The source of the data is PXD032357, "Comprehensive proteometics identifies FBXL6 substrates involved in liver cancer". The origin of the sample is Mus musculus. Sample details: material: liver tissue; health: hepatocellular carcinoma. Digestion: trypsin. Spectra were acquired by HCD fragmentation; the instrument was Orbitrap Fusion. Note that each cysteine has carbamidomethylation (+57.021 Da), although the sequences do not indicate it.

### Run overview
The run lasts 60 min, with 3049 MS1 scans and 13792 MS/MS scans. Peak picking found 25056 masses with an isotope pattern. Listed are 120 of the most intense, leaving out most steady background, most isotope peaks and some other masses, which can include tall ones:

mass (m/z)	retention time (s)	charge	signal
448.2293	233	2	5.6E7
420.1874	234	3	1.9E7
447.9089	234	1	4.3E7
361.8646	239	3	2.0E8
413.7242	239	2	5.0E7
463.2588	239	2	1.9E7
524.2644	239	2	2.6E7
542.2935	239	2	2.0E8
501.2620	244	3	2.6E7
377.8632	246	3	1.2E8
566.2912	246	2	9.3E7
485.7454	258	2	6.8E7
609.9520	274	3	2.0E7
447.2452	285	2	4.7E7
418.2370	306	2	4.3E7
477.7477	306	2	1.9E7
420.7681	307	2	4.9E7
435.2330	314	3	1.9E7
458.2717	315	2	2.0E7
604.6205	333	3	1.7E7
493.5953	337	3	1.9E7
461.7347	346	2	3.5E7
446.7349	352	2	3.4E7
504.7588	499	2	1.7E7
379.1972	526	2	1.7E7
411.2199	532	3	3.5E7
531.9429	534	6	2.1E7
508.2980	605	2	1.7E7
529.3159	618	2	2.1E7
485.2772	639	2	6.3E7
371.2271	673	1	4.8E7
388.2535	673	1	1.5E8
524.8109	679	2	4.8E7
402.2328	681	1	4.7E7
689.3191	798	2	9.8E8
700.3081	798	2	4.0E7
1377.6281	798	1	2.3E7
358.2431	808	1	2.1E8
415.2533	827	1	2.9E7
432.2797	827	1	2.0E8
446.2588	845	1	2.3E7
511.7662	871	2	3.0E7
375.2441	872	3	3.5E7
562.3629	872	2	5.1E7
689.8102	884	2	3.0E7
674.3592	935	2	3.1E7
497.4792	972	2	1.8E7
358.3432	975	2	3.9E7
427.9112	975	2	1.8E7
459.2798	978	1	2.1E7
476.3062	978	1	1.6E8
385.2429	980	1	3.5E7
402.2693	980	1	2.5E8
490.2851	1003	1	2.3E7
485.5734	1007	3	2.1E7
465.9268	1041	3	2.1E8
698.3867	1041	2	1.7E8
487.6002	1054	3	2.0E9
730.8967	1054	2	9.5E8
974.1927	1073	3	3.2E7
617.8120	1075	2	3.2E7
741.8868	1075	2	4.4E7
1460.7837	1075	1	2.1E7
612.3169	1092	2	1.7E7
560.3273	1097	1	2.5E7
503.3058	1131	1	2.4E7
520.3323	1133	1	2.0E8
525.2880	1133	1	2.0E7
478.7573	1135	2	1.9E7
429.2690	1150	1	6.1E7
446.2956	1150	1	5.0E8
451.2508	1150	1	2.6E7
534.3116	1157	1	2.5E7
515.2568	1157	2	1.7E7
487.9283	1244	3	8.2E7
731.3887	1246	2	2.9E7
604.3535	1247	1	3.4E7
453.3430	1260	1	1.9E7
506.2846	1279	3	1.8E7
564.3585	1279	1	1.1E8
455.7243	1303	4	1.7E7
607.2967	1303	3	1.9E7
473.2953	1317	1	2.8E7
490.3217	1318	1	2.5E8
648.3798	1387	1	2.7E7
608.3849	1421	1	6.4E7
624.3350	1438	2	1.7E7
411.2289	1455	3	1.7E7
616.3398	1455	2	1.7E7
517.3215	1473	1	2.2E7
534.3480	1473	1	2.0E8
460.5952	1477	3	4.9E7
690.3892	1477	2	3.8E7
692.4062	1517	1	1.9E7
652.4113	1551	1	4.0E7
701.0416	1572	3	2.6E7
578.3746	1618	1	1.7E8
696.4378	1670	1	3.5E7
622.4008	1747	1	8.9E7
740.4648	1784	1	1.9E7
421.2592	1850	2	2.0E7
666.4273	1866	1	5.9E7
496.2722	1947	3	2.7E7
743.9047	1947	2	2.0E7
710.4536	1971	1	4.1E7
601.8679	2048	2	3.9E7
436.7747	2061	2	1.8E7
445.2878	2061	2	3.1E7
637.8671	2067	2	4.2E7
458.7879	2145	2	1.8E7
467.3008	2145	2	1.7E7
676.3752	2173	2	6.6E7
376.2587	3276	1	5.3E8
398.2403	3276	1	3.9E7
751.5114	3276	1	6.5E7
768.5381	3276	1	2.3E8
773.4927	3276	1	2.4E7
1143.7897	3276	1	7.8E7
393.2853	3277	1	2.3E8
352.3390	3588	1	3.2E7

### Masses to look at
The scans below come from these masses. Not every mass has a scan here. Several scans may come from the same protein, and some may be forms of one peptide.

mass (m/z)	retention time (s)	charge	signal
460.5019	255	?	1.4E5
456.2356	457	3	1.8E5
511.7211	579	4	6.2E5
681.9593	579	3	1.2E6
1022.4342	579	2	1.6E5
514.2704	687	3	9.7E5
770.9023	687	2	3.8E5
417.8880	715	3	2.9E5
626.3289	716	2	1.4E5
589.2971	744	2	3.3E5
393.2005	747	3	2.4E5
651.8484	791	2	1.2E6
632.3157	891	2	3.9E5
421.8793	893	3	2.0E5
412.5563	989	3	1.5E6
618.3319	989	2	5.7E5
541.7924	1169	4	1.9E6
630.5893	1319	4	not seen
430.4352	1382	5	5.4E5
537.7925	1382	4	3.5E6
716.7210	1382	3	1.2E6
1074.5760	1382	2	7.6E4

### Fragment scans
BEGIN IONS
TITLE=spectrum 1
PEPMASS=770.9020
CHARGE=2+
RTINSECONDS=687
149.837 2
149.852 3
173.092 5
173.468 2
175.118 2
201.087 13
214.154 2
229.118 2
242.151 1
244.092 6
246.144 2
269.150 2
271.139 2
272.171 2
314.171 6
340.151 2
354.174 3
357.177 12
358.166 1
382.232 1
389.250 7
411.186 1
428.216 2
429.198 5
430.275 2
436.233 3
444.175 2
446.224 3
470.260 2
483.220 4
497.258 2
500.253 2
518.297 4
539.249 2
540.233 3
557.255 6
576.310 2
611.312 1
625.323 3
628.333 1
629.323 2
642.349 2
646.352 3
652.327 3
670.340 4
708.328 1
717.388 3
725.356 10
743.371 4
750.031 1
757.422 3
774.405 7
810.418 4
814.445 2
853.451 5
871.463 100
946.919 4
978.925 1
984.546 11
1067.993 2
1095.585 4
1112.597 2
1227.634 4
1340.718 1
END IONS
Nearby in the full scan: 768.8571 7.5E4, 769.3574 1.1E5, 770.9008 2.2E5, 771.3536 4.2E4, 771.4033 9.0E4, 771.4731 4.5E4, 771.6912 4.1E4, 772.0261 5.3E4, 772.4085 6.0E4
Candidate peptides:
- AELDQLPGAQEK[+114.0429]K, probability 98%
From: Broad substrate specificity ATP-binding cassette transporter ABCG2 (Abcg2, Q7TMS5)
Explained peaks:
173.092	a2
201.087	b2
214.154	int QL-CO
229.118	int LD
242.151	int QL
244.092	int DQ
314.171	b3
354.174	int PGAQ
357.177	int LDQ
389.250	y2
411.186	b4-H2O
429.198	b4
436.233	y7²⁺
470.260	int LDQL
483.220	int PGAQE
518.297	y3
539.249	b5-H2O
540.233	b5-NH3
557.255	b5
628.333	y4-H2O
629.323	y4-NH3
642.349	a6
646.352	y4
652.327	b6-H2O
670.340	b6
717.388	y5
725.356	int PGAQEK[+114.0429]
774.405	y6
853.451	y7-H2O
871.463	y7
984.546	y8
1095.585	y9-NH3
1112.597	y9
1227.634	y10
1340.718	y11

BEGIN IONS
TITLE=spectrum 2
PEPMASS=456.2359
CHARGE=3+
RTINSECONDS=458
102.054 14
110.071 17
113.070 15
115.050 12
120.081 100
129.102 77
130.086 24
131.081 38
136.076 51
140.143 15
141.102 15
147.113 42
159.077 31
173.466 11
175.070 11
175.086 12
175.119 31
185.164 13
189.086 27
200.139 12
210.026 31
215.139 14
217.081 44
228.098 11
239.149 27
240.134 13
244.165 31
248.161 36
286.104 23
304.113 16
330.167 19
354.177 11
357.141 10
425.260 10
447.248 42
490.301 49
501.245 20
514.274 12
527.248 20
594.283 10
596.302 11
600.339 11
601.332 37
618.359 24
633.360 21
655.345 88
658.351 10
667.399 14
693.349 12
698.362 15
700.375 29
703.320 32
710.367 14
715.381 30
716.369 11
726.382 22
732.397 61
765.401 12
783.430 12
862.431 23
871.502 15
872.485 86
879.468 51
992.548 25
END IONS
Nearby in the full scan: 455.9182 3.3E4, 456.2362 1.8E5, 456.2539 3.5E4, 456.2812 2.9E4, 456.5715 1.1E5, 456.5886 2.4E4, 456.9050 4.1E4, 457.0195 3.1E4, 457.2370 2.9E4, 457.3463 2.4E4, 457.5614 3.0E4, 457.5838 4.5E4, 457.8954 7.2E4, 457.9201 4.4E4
Candidate peptides:
- ASSELFNQK[+114.0429]TK, probability 99%
From: Hydroxymethylglutaryl-CoA synthase, cytoplasmic (Hmgcs1, Q8JZK9)
Explained peaks:
102.054	Imm-E
120.081	Imm-F
129.102	y1-H2O
130.086	y1-NH3
131.081	a2
147.113	y1
159.077	b2
228.098	b3-H2O
248.161	y2
286.104	int SSE-H2O
304.113	int SSE
330.167	int SEL
357.141	b4-H2O
490.301	y3
596.302	y9-NH3²⁺
600.339	y4-H2O
601.332	y4-NH3
618.359	y4
715.381	y5-NH3
732.397	y5
862.431	y6-NH3
879.468	y6
992.548	y7

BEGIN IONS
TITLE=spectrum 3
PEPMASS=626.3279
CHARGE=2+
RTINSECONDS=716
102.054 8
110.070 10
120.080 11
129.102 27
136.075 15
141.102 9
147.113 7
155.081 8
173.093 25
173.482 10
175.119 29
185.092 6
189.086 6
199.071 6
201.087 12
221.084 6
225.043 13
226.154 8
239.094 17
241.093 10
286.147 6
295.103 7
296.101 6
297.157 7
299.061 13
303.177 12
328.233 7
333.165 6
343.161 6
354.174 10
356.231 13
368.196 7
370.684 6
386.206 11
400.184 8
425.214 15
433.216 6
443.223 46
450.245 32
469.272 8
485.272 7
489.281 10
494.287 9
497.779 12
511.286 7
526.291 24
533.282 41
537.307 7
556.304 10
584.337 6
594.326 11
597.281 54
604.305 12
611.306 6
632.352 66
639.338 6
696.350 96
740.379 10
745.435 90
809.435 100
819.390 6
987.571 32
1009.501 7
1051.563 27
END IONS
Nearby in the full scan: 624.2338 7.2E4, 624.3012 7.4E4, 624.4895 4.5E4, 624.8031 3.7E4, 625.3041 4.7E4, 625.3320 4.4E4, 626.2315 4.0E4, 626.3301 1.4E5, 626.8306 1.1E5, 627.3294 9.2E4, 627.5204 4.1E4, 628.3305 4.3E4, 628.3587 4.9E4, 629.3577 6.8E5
Candidate peptides:
- AEK[+114.0429]LVM[+15.9949]FQR, probability 99%
From: Acyl-CoA desaturase 1 (Scd1, P13516) (or a close relative)
Explained peaks:
102.054	Imm-E
120.080	Imm-F
173.093	a2
175.119	y1
201.087	b2
286.147	y2-NH3
303.177	y2
328.233	int K[+114.0429]L-CO
356.231	int K[+114.0429]L
425.214	b3-H2O
433.216	y3-NH3
443.223	b3
450.245	y3
485.272	int EK[+114.0429]L
494.287	y7-CH4SO²⁺
526.291	y7²⁺
533.282	y4-CH4SO
556.304	b4
584.337	int EK[+114.0429]LV
594.326	parent-CH4SO²⁺
597.281	y4
632.352	y5-CH4SO
696.350	y5
745.435	y6-CH4SO
809.435	y6
987.571	y7-CH4SO
1051.563	y7

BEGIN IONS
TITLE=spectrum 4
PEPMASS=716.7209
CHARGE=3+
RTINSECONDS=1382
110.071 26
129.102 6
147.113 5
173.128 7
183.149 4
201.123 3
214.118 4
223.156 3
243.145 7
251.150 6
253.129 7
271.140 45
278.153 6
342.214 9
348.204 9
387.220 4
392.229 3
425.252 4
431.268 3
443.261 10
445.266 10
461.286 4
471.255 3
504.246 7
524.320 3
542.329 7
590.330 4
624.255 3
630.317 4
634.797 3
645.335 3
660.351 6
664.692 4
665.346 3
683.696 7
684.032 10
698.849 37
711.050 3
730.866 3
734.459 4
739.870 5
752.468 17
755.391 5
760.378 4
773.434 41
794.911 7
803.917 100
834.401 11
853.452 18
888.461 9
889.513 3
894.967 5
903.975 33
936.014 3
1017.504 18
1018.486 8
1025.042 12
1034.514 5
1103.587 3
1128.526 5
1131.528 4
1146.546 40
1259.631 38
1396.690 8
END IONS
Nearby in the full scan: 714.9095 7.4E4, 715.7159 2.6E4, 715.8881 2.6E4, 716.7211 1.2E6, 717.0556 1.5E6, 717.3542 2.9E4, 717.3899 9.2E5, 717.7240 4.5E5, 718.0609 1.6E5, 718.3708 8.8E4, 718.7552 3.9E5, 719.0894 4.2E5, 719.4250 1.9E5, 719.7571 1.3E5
Candidate peptides:
- VK[+114.0429]TVPLHLEEDIRPEMK, probability 99%
From: Acyl-CoA desaturase 1 (Scd1, P13516)
Explained peaks:
110.071	Imm-H
129.102	y1-H2O
147.113	y1
173.128	int TV-CO
201.123	int TV
223.156	int LH-CO
251.150	int LH
278.153	y2
342.214	b2
348.204	int PLH
387.220	y6²⁺
425.252	b3-H2O
443.261	b3
445.266	b7²⁺
461.286	int PLHL
504.246	y4
524.320	b4-H2O
542.329	b4
590.330	int PLHLE
630.317	y10²⁺
660.351	y5
683.696	y16³⁺
684.032	y16³⁺ iso1
698.849	y11²⁺
711.050	parent-NH3³⁺
734.459	b6-H2O
752.468	b6
755.391	y12²⁺
773.434	y6
794.911	y13-H2O²⁺
803.917	y13²⁺
853.452	y14²⁺
888.461	y7
894.967	y15-H2O²⁺
903.975	y15²⁺
936.014	b15²⁺
1017.504	y8
1025.042	y16²⁺
1128.526	y9-H2O
1146.546	y9
1259.631	y10
1396.690	y11

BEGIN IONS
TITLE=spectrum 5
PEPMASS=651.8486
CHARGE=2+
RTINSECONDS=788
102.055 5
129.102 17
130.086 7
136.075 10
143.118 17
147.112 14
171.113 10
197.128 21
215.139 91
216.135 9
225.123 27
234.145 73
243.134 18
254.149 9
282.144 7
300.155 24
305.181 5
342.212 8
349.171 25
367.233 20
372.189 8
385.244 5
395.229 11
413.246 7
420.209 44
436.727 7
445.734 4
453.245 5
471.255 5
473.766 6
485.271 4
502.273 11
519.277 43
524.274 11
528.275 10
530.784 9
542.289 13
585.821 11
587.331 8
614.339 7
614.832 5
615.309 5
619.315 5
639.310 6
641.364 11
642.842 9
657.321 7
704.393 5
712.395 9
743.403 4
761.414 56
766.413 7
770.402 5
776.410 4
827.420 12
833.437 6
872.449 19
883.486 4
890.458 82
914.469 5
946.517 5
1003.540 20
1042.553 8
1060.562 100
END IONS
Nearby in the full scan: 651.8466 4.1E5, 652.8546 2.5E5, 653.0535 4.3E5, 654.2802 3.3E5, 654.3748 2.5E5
Candidate peptides:
- ELGLEK[+114.0429]VADSK, probability 99%
From: Broad substrate specificity ATP-binding cassette transporter ABCG2 (Abcg2, Q7TMS5)
Explained peaks:
102.055	a1
129.102	y1-H2O
130.086	y1-NH3
143.118	int LG-CO
147.112	y1
171.113	int LG
215.139	a2
216.135	y2-H2O
225.123	b2-H2O
234.145	y2
243.134	b2
282.144	b3-H2O
300.155	b3
342.212	int K[+114.0429]V
349.171	y3
372.189	int EK[+114.0429]
395.229	b4-H2O
420.209	y4
436.727	y7-H2O²⁺
445.734	y7²⁺
453.245	int EK[+114.0429]V-H2O
471.255	int EK[+114.0429]V
485.271	int LEK[+114.0429]
502.273	y8²⁺
519.277	y5
524.274	b5-H2O
528.275	int K[+114.0429]VAD
530.784	y9²⁺
542.289	int GLEK[+114.0429]
587.331	y10²⁺
642.842	parent-H2O²⁺
743.403	y6-H2O
761.414	y6
766.413	b6-H2O
872.449	y7-H2O
883.486	b7
890.458	y7
1003.540	y8
1042.553	y9-H2O
1060.562	y9

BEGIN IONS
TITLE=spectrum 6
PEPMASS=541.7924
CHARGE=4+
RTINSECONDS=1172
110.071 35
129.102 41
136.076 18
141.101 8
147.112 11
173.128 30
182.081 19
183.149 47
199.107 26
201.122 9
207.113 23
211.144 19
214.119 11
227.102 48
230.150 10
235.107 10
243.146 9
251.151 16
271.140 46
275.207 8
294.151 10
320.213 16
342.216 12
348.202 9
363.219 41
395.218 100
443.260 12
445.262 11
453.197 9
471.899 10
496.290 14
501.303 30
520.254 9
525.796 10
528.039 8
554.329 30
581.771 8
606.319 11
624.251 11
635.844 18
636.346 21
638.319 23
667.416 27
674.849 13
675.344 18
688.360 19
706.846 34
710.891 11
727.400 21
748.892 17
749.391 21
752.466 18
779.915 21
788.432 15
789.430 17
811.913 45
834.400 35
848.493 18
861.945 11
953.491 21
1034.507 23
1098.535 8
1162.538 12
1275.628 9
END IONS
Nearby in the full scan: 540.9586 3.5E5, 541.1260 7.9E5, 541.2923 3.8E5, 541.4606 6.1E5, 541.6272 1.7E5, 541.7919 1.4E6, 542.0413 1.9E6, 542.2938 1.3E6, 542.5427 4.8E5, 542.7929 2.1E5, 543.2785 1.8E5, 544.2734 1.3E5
Relative to scan 4, this peptide measures about 16.00 Da heavier. Recurring here: scan 4's b2, b3, b6, b7²⁺ and y1. Moved by the same mass, divided by the ion's charge: that scan's y2 to 294.151, y6 to 789.430, y6²⁺ to 395.218, y9 to 1162.538, y10 to 1275.628.
Candidate peptides:
- VK[+114.0429]TVPLHLEEDIRPEM[+15.9949]K, probability 99%
From: Acyl-CoA desaturase 1 (Scd1, P13516)
Explained peaks:
110.071	Imm-H
129.102	y1-H2O
147.112	y1
230.150	y2-CH4SO
294.151	y2
342.216	b2
348.202	int PLH
363.219	y6-CH4SO²⁺
395.218	y6²⁺
443.260	b3
445.262	b7²⁺
496.290	int IRPE
581.771	y9²⁺
606.319	y10-CH4SO²⁺
638.319	y10²⁺
674.849	y11-CH4SO²⁺
688.360	b11²⁺
706.846	y11²⁺
752.466	b6
779.915	y13-CH4SO²⁺
789.430	y6
811.913	y13²⁺
1098.535	y9-CH4SO
1162.538	y9
1275.628	y10

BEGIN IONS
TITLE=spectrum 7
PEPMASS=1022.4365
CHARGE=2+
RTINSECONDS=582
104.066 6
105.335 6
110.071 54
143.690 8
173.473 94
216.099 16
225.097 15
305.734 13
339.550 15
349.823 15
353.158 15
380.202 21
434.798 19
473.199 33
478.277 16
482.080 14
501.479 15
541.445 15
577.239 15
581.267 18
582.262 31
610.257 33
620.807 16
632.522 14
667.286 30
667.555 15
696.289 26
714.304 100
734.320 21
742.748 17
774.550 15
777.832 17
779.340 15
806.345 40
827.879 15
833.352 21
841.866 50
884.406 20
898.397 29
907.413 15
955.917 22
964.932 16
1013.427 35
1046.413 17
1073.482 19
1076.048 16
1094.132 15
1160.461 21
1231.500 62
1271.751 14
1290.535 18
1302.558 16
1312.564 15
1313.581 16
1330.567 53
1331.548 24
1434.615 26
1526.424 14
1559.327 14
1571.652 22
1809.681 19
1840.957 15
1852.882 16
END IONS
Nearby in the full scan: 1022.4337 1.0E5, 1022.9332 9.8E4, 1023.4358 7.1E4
Candidate peptides:
- DDK[+114.0429]HGSYENAVHSGALDD, probability 99%
From: T-complex protein 1 subunit alpha (Tcp1, P11983)
Explained peaks:
110.071	Imm-H
216.099	int SGA
225.097	int HS
353.158	int HSGA
380.202	int K[+114.0429]H
473.199	b3
577.239	y6
582.262	a4
610.257	b4
667.286	b5
696.289	y7-H2O
714.304	y7
734.320	b12²⁺
777.832	b13²⁺
806.345	b14²⁺
833.352	b15-NH3²⁺
841.866	b15²⁺
884.406	y9
898.397	b16²⁺
907.413	y16²⁺
955.917	b17²⁺
964.932	y17²⁺
1013.427	parent-H2O²⁺
1046.413	b8
1160.461	b9
1231.500	b10
1290.535	y12
1312.564	b11-H2O
1330.567	b11
1434.615	y14
1571.652	y15

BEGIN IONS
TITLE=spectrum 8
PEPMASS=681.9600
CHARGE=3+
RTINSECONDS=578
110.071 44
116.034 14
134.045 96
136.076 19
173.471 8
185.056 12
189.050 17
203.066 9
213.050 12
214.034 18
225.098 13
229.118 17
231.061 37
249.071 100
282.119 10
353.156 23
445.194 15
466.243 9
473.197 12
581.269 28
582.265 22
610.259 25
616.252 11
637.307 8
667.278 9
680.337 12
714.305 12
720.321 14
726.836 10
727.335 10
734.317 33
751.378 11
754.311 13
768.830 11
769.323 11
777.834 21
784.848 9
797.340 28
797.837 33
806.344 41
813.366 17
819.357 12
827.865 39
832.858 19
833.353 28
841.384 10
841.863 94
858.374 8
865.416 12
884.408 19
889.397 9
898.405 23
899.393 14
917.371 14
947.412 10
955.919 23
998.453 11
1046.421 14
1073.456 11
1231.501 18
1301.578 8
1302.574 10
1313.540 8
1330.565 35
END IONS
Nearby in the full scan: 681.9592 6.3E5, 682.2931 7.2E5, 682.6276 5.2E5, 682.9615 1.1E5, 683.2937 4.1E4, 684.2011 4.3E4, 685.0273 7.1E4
Same neutral mass as scan 7, in a different charge state and at about the same time. Recurring here: that scan's b12²⁺, b13²⁺, b14²⁺, b15²⁺, b16²⁺, b17²⁺, y7 and y9.
Candidate peptides:
- DDK[+114.0429]HGSYENAVHSGALDD, probability 99%
From: T-complex protein 1 subunit alpha (Tcp1, P11983)
Explained peaks:
110.071	Imm-H
116.034	y1-H2O
134.045	y1
136.076	Imm-Y
203.066	a2
213.050	b2-H2O
225.098	int HS
229.118	int LD
231.061	b2
249.071	y2
282.119	int HGS
353.156	int HSGA
473.197	b3
582.265	a4
610.259	b4
616.252	b10²⁺
667.278	b5
714.305	y7
734.317	b12²⁺
754.311	b6
768.830	b13-H2O²⁺
769.323	b13-NH3²⁺
777.834	b13²⁺
797.340	b14-H2O²⁺
797.837	b14-NH3²⁺
806.344	b14²⁺
813.366	y8
832.858	b15-H2O²⁺
833.353	b15-NH3²⁺
841.863	b15²⁺
884.408	y9
889.397	b16-H2O²⁺
898.405	b16²⁺
917.371	b7
947.412	b17-NH3²⁺
955.919	b17²⁺
998.453	y10
1046.421	b8
1231.501	b10
1302.574	a11
1313.540	b11-NH3
1330.565	b11

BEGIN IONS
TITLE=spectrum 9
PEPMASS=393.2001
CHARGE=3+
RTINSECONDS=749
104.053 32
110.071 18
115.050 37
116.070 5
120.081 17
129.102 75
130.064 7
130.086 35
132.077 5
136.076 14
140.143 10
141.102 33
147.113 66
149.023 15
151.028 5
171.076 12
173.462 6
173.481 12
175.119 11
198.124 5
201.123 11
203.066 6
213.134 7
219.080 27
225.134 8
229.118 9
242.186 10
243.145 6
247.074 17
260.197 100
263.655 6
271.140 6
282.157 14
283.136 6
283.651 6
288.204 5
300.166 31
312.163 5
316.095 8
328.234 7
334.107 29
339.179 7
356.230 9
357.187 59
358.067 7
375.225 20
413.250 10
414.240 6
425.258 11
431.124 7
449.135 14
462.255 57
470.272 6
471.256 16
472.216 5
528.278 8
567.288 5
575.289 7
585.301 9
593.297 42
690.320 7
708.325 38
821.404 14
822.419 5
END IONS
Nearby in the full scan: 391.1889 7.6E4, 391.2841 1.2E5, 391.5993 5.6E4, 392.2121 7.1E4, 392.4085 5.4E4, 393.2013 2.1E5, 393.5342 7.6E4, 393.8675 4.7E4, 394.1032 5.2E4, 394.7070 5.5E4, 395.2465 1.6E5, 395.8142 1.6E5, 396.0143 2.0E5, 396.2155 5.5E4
Candidate peptides:
- GGK[+114.0429]LDMSDLK, probability 99%
From: Acyl-CoA desaturase 1 (Scd1, P13516) (or a close relative)
Explained peaks:
104.053	Imm-M
115.050	b2
129.102	y1-H2O
130.086	y1-NH3
147.113	y1
201.123	int LD-CO
203.066	int SD
219.080	int MS
229.118	int LD
242.186	y2-H2O
247.074	int DM
260.197	y2
300.166	int GK[+114.0429]
316.095	int DMS-H2O
328.234	int K[+114.0429]L-CO
334.107	int DMS
339.179	b3-H2O
356.230	int K[+114.0429]L
357.187	b3
375.225	y3
413.250	int GK[+114.0429]L
449.135	int DMSD
462.255	y4
470.272	b4
471.256	int K[+114.0429]LD
528.278	int GK[+114.0429]LD
567.288	b5-H2O
575.289	y5-H2O
585.301	b5
593.297	y5
690.320	y6-H2O
708.325	y6
821.404	y7

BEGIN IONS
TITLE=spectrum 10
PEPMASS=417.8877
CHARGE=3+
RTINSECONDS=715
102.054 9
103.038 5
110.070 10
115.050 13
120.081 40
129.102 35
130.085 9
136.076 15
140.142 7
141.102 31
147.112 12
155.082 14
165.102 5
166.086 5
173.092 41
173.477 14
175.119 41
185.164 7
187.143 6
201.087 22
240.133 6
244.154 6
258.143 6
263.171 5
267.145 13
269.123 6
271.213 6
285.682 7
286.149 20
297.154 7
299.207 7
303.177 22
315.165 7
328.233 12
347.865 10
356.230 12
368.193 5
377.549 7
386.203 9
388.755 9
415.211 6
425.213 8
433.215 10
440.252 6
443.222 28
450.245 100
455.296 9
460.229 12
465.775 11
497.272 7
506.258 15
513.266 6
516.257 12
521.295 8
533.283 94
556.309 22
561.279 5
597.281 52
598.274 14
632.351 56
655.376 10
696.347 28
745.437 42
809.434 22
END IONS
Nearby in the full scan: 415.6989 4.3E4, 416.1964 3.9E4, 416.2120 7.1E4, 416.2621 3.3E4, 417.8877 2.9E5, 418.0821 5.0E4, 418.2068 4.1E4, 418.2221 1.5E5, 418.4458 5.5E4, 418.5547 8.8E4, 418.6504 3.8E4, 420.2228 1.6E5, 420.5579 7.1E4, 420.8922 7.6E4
The same neutral mass as scan 3, in a different charge state and at about the same time. The peaks in common include that scan's b3, b4, y1, y2, y3, y4, y5 and y6.
Candidate peptides:
- AEK[+114.0429]LVM[+15.9949]FQR, probability 99%
From: Acyl-CoA desaturase 1 (Scd1, P13516) (or a close relative)
Explained peaks:
102.054	Imm-E
120.081	Imm-F
173.092	a2
175.119	y1
201.087	b2
286.149	y2-NH3
303.177	y2
328.233	int K[+114.0429]L-CO
356.230	int K[+114.0429]L
425.213	b3-H2O
433.215	y3-NH3
443.222	b3
450.245	y3
455.296	int K[+114.0429]LV
533.283	y4-CH4SO
556.309	b4
597.281	y4
632.351	y5-CH4SO
655.376	b5
696.347	y5
745.437	y6-CH4SO
809.434	y6

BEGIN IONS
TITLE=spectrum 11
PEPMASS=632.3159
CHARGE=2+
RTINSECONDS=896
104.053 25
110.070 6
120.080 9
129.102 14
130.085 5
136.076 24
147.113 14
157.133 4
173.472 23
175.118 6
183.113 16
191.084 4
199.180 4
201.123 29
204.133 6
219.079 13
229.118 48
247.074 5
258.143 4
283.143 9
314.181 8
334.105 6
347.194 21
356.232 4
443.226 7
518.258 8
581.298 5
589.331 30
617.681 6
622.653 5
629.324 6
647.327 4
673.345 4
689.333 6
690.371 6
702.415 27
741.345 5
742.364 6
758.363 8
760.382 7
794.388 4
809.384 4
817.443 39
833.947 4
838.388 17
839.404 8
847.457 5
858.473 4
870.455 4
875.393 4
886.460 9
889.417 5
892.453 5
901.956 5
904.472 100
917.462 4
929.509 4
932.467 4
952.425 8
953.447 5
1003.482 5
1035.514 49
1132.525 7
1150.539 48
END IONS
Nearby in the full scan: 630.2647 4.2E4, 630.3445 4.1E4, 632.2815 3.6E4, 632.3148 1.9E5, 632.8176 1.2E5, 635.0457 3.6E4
Candidate peptides:
- LDMSDLK[+114.0429]AEK, probability 99%
From: Acyl-CoA desaturase 1 (Scd1, P13516) (or a close relative)
Explained peaks:
104.053	Imm-M
129.102	y1-H2O
130.085	y1-NH3
147.113	y1
191.084	int MS-CO
201.123	a2
219.079	int MS
229.118	b2
247.074	int DM
258.143	y2-H2O
314.181	int K[+114.0429]A
334.105	int DMS
347.194	y3
356.232	int LK[+114.0429]
443.226	int K[+114.0429]AE
518.258	y8²⁺
589.331	y4
702.415	y5
817.443	y6
886.460	y7-H2O
904.472	y7
1035.514	y8
1132.525	y9-H2O
1150.539	y9

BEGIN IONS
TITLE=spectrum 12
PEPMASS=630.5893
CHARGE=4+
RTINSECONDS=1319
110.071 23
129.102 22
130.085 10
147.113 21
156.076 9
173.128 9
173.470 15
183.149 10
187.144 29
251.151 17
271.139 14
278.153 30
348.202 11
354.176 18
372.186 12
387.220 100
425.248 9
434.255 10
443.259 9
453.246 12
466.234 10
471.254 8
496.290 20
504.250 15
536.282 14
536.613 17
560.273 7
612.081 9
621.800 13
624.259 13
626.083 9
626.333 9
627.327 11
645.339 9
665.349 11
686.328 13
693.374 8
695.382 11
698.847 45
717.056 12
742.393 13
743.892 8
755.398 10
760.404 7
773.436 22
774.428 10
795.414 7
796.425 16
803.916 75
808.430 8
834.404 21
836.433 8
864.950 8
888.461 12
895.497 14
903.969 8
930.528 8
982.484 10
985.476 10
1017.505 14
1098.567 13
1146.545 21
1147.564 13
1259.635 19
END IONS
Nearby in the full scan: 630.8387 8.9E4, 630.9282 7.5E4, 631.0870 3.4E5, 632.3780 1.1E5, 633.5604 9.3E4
Compared with scan 4, this peptide measures about 371.19 Da heavier. Recurring here: scan 4's y7, y8, y9, y10, y11²⁺, y12²⁺, y13²⁺ and y15²⁺.
Candidate peptides:
- EK[+114.0429]VK[+114.0429]TVPLHLEEDIRPEMK, probability 90%
From: Acyl-CoA desaturase 1 (Scd1, P13516)
Explained peaks:
110.071	Imm-H
129.102	y1-H2O
130.085	y1-NH3
147.113	y1
251.151	int LH
278.153	y2
348.202	int PLH
354.176	b2-H2O
372.186	b2
387.220	y6²⁺
443.259	a3
453.246	b3-H2O
466.234	y11³⁺
471.254	b3
496.290	int IRPE
504.250	y4
536.282	y13³⁺
536.613	y13³⁺ iso1
621.800	y10-NH3²⁺
626.083	parent-H2O⁴⁺
626.333	parent-NH3⁴⁺
695.382	b4-H2O
698.847	y11²⁺
755.398	y12²⁺
773.436	y6
796.425	b5-H2O
803.916	y13²⁺
864.950	b13-H2O²⁺
888.461	y7
895.497	b6-H2O
903.969	y15²⁺
1017.505	y8
1146.545	y9
1259.635	y10

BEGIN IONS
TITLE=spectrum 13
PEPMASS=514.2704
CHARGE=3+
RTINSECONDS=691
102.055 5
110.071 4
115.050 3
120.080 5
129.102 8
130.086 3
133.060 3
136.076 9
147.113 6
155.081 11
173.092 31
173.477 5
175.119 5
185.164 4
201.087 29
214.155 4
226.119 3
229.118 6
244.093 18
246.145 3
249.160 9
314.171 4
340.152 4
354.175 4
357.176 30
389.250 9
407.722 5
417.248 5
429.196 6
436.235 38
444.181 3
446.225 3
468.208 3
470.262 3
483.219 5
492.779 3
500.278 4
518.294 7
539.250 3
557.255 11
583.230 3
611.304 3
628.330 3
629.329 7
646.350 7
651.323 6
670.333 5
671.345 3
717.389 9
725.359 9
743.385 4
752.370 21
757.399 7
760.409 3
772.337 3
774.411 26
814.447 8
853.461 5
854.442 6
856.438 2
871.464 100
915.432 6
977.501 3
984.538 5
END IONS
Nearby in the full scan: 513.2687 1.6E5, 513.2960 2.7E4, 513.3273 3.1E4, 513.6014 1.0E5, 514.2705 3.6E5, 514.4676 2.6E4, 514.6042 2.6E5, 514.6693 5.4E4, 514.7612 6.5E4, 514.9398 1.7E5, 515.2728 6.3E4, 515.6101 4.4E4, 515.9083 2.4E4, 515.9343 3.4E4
Same neutral mass as scan 1, in a different charge state and at about the same time. Recurring here: scan 1's y2, y3, y4, y5, y6, y7, y7²⁺ and y8.
Candidate peptides:
- AELDQLPGAQEK[+114.0429]K, probability 99%
From: Broad substrate specificity ATP-binding cassette transporter ABCG2 (Abcg2, Q7TMS5)
Explained peaks:
102.055	Imm-E
129.102	y1-H2O
130.086	y1-NH3
147.113	y1
155.081	int PG
173.092	a2
201.087	b2
226.119	int PGA
229.118	int LD
244.093	int DQ
314.171	b3
354.175	int PGAQ
357.176	int LDQ
389.250	y2
429.196	b4
436.235	y7²⁺
470.262	int LDQL
483.219	int PGAQE
492.779	y8²⁺
500.278	y3-H2O
518.294	y3
539.250	b5-H2O
557.255	b5
629.329	y4-NH3
646.350	y4
717.389	y5
725.359	int PGAQEK[+114.0429]
774.411	y6
854.442	y7-NH3
871.464	y7
984.538	y8

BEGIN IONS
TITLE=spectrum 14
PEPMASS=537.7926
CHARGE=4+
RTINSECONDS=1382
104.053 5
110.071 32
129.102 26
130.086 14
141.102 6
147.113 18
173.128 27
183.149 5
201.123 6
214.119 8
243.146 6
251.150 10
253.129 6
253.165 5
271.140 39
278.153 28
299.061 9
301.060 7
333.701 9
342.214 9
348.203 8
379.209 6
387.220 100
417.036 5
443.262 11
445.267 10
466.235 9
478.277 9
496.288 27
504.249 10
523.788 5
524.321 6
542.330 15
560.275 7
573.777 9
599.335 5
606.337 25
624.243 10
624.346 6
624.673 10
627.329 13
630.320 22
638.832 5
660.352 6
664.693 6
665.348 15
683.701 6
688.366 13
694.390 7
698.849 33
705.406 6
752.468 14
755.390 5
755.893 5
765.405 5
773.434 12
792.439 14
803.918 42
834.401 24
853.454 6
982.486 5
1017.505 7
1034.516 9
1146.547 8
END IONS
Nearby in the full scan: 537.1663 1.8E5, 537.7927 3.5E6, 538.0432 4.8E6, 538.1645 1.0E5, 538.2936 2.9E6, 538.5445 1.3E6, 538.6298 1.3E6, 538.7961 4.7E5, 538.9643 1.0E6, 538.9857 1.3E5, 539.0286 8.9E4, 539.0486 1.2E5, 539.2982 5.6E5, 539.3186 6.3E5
Same neutral mass as scan 4, at another charge and at about the same time. Shared peaks include scan 4's y8, y9, y10²⁺, y11²⁺, y12²⁺, y13²⁺, y14²⁺ and y16³⁺.
Candidate peptides:
- VK[+114.0429]TVPLHLEEDIRPEMK, probability 99%
From: Acyl-CoA desaturase 1 (Scd1, P13516)
Explained peaks:
104.053	Imm-M
110.071	Imm-H
129.102	y1-H2O
130.086	y1-NH3
147.113	y1
173.128	int TV-CO
201.123	int TV
251.150	int LH
278.153	y2
342.214	b2
348.203	int PLH
387.220	y6²⁺
443.262	b3
445.267	b7²⁺
466.235	y11³⁺
496.288	int IRPE
504.249	y4
524.321	b4-H2O
542.330	b4
573.777	y9²⁺
624.346	b15³⁺
630.320	y10²⁺
660.352	y5
683.701	y16³⁺
688.366	b11²⁺
698.849	y11²⁺
752.468	b6
755.390	y12²⁺
755.893	y12²⁺ iso1
773.434	y6
803.918	y13²⁺
853.454	y14²⁺
1017.505	y8
1146.547	y9

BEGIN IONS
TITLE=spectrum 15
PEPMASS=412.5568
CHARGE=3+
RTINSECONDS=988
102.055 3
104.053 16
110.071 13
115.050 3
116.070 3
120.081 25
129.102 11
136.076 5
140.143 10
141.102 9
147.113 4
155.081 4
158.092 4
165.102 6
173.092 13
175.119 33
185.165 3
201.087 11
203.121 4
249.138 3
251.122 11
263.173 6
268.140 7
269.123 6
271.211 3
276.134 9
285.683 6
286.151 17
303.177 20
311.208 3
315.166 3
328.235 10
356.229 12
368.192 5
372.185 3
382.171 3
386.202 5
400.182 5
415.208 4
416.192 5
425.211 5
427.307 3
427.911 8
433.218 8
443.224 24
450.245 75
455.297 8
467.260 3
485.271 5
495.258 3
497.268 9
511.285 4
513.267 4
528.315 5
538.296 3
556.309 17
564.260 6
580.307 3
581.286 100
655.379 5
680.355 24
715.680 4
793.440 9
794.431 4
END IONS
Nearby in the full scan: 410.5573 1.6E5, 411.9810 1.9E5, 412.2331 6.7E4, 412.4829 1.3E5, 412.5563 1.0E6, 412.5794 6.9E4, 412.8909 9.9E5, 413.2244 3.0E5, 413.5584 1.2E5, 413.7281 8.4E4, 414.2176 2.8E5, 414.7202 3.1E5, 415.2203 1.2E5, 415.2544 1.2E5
Compared with scan 3, the neutral mass is about 15.99 Da lighter. Shared peaks include scan 3's b2, b3, b4, y1, y2 and y3. Moved by the same mass: that scan's y4 to 581.286, y5 to 680.355, y6 to 793.440.
Candidate peptides:
- AEK[+114.0429]LVMFQR, probability 99%
From: Acyl-CoA desaturase 1 (Scd1, P13516) (or a close relative)
Explained peaks:
102.055	Imm-E
104.053	Imm-M
120.081	Imm-F
158.092	y1-NH3
173.092	a2
175.119	y1
201.087	b2
276.134	int FQ
286.151	y2-NH3
303.177	y2
328.235	int K[+114.0429]L-CO
356.229	int K[+114.0429]L
372.185	int EK[+114.0429]
425.211	b3-H2O
433.218	y3-NH3
443.224	b3
450.245	y3
455.297	int K[+114.0429]LV
467.260	int EK[+114.0429]L-H2O
485.271	int EK[+114.0429]L
528.315	a4
538.296	b4-H2O
556.309	b4
564.260	y4-NH3
581.286	y4
655.379	b5
680.355	y5
793.440	y6

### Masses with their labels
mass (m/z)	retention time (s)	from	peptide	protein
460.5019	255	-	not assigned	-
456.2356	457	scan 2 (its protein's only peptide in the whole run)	ASSELFNQK[+114.0429]TK	Hmgcs1 (rests on one peptide)
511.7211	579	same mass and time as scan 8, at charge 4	DDK[+114.0429]HGSYENAVHSGALDD	Tcp1
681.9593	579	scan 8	DDK[+114.0429]HGSYENAVHSGALDD	Tcp1
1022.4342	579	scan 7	DDK[+114.0429]HGSYENAVHSGALDD	Tcp1
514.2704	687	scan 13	AELDQLPGAQEK[+114.0429]K	Abcg2
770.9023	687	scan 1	AELDQLPGAQEK[+114.0429]K	Abcg2
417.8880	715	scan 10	AEK[+114.0429]LVM[+15.9949]FQR	Scd1 (or a close relative)
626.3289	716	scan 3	AEK[+114.0429]LVM[+15.9949]FQR	Scd1 (or a close relative)
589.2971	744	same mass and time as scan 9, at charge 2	GGK[+114.0429]LDMSDLK	Scd1 (or a close relative)
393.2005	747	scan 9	GGK[+114.0429]LDMSDLK	Scd1 (or a close relative)
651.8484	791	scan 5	ELGLEK[+114.0429]VADSK	Abcg2
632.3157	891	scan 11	LDMSDLK[+114.0429]AEK	Scd1 (or a close relative)
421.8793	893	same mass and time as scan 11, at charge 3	LDMSDLK[+114.0429]AEK	Scd1 (or a close relative)
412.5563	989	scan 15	AEK[+114.0429]LVMFQR	Scd1 (or a close relative)
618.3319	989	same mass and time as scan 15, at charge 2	AEK[+114.0429]LVMFQR	Scd1 (or a close relative)
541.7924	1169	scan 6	VK[+114.0429]TVPLHLEEDIRPEM[+15.9949]K	Scd1
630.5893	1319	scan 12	EK[+114.0429]VK[+114.0429]TVPLHLEEDIRPEMK	Scd1
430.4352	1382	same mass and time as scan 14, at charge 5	VK[+114.0429]TVPLHLEEDIRPEMK	Scd1
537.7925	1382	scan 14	VK[+114.0429]TVPLHLEEDIRPEMK	Scd1
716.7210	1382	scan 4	VK[+114.0429]TVPLHLEEDIRPEMK	Scd1
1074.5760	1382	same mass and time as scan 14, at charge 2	VK[+114.0429]TVPLHLEEDIRPEMK	Scd1

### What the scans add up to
- Scans 1, 5 and 13: 2 peptides of Broad substrate specificity ATP-binding cassette transporter ABCG2 (Abcg2, Q7TMS5). These scans cover residues 166-176 and 347-359 of its 657 residues.
- Scans 3, 4, 6, 9, 10, 11, 12, 14 and 15: 5 peptides of Acyl-CoA desaturase 1 (Scd1, P13516). These scans cover residues 29-47 and 193-211 of its 355 residues. 3 of the peptides could also come from a close relative.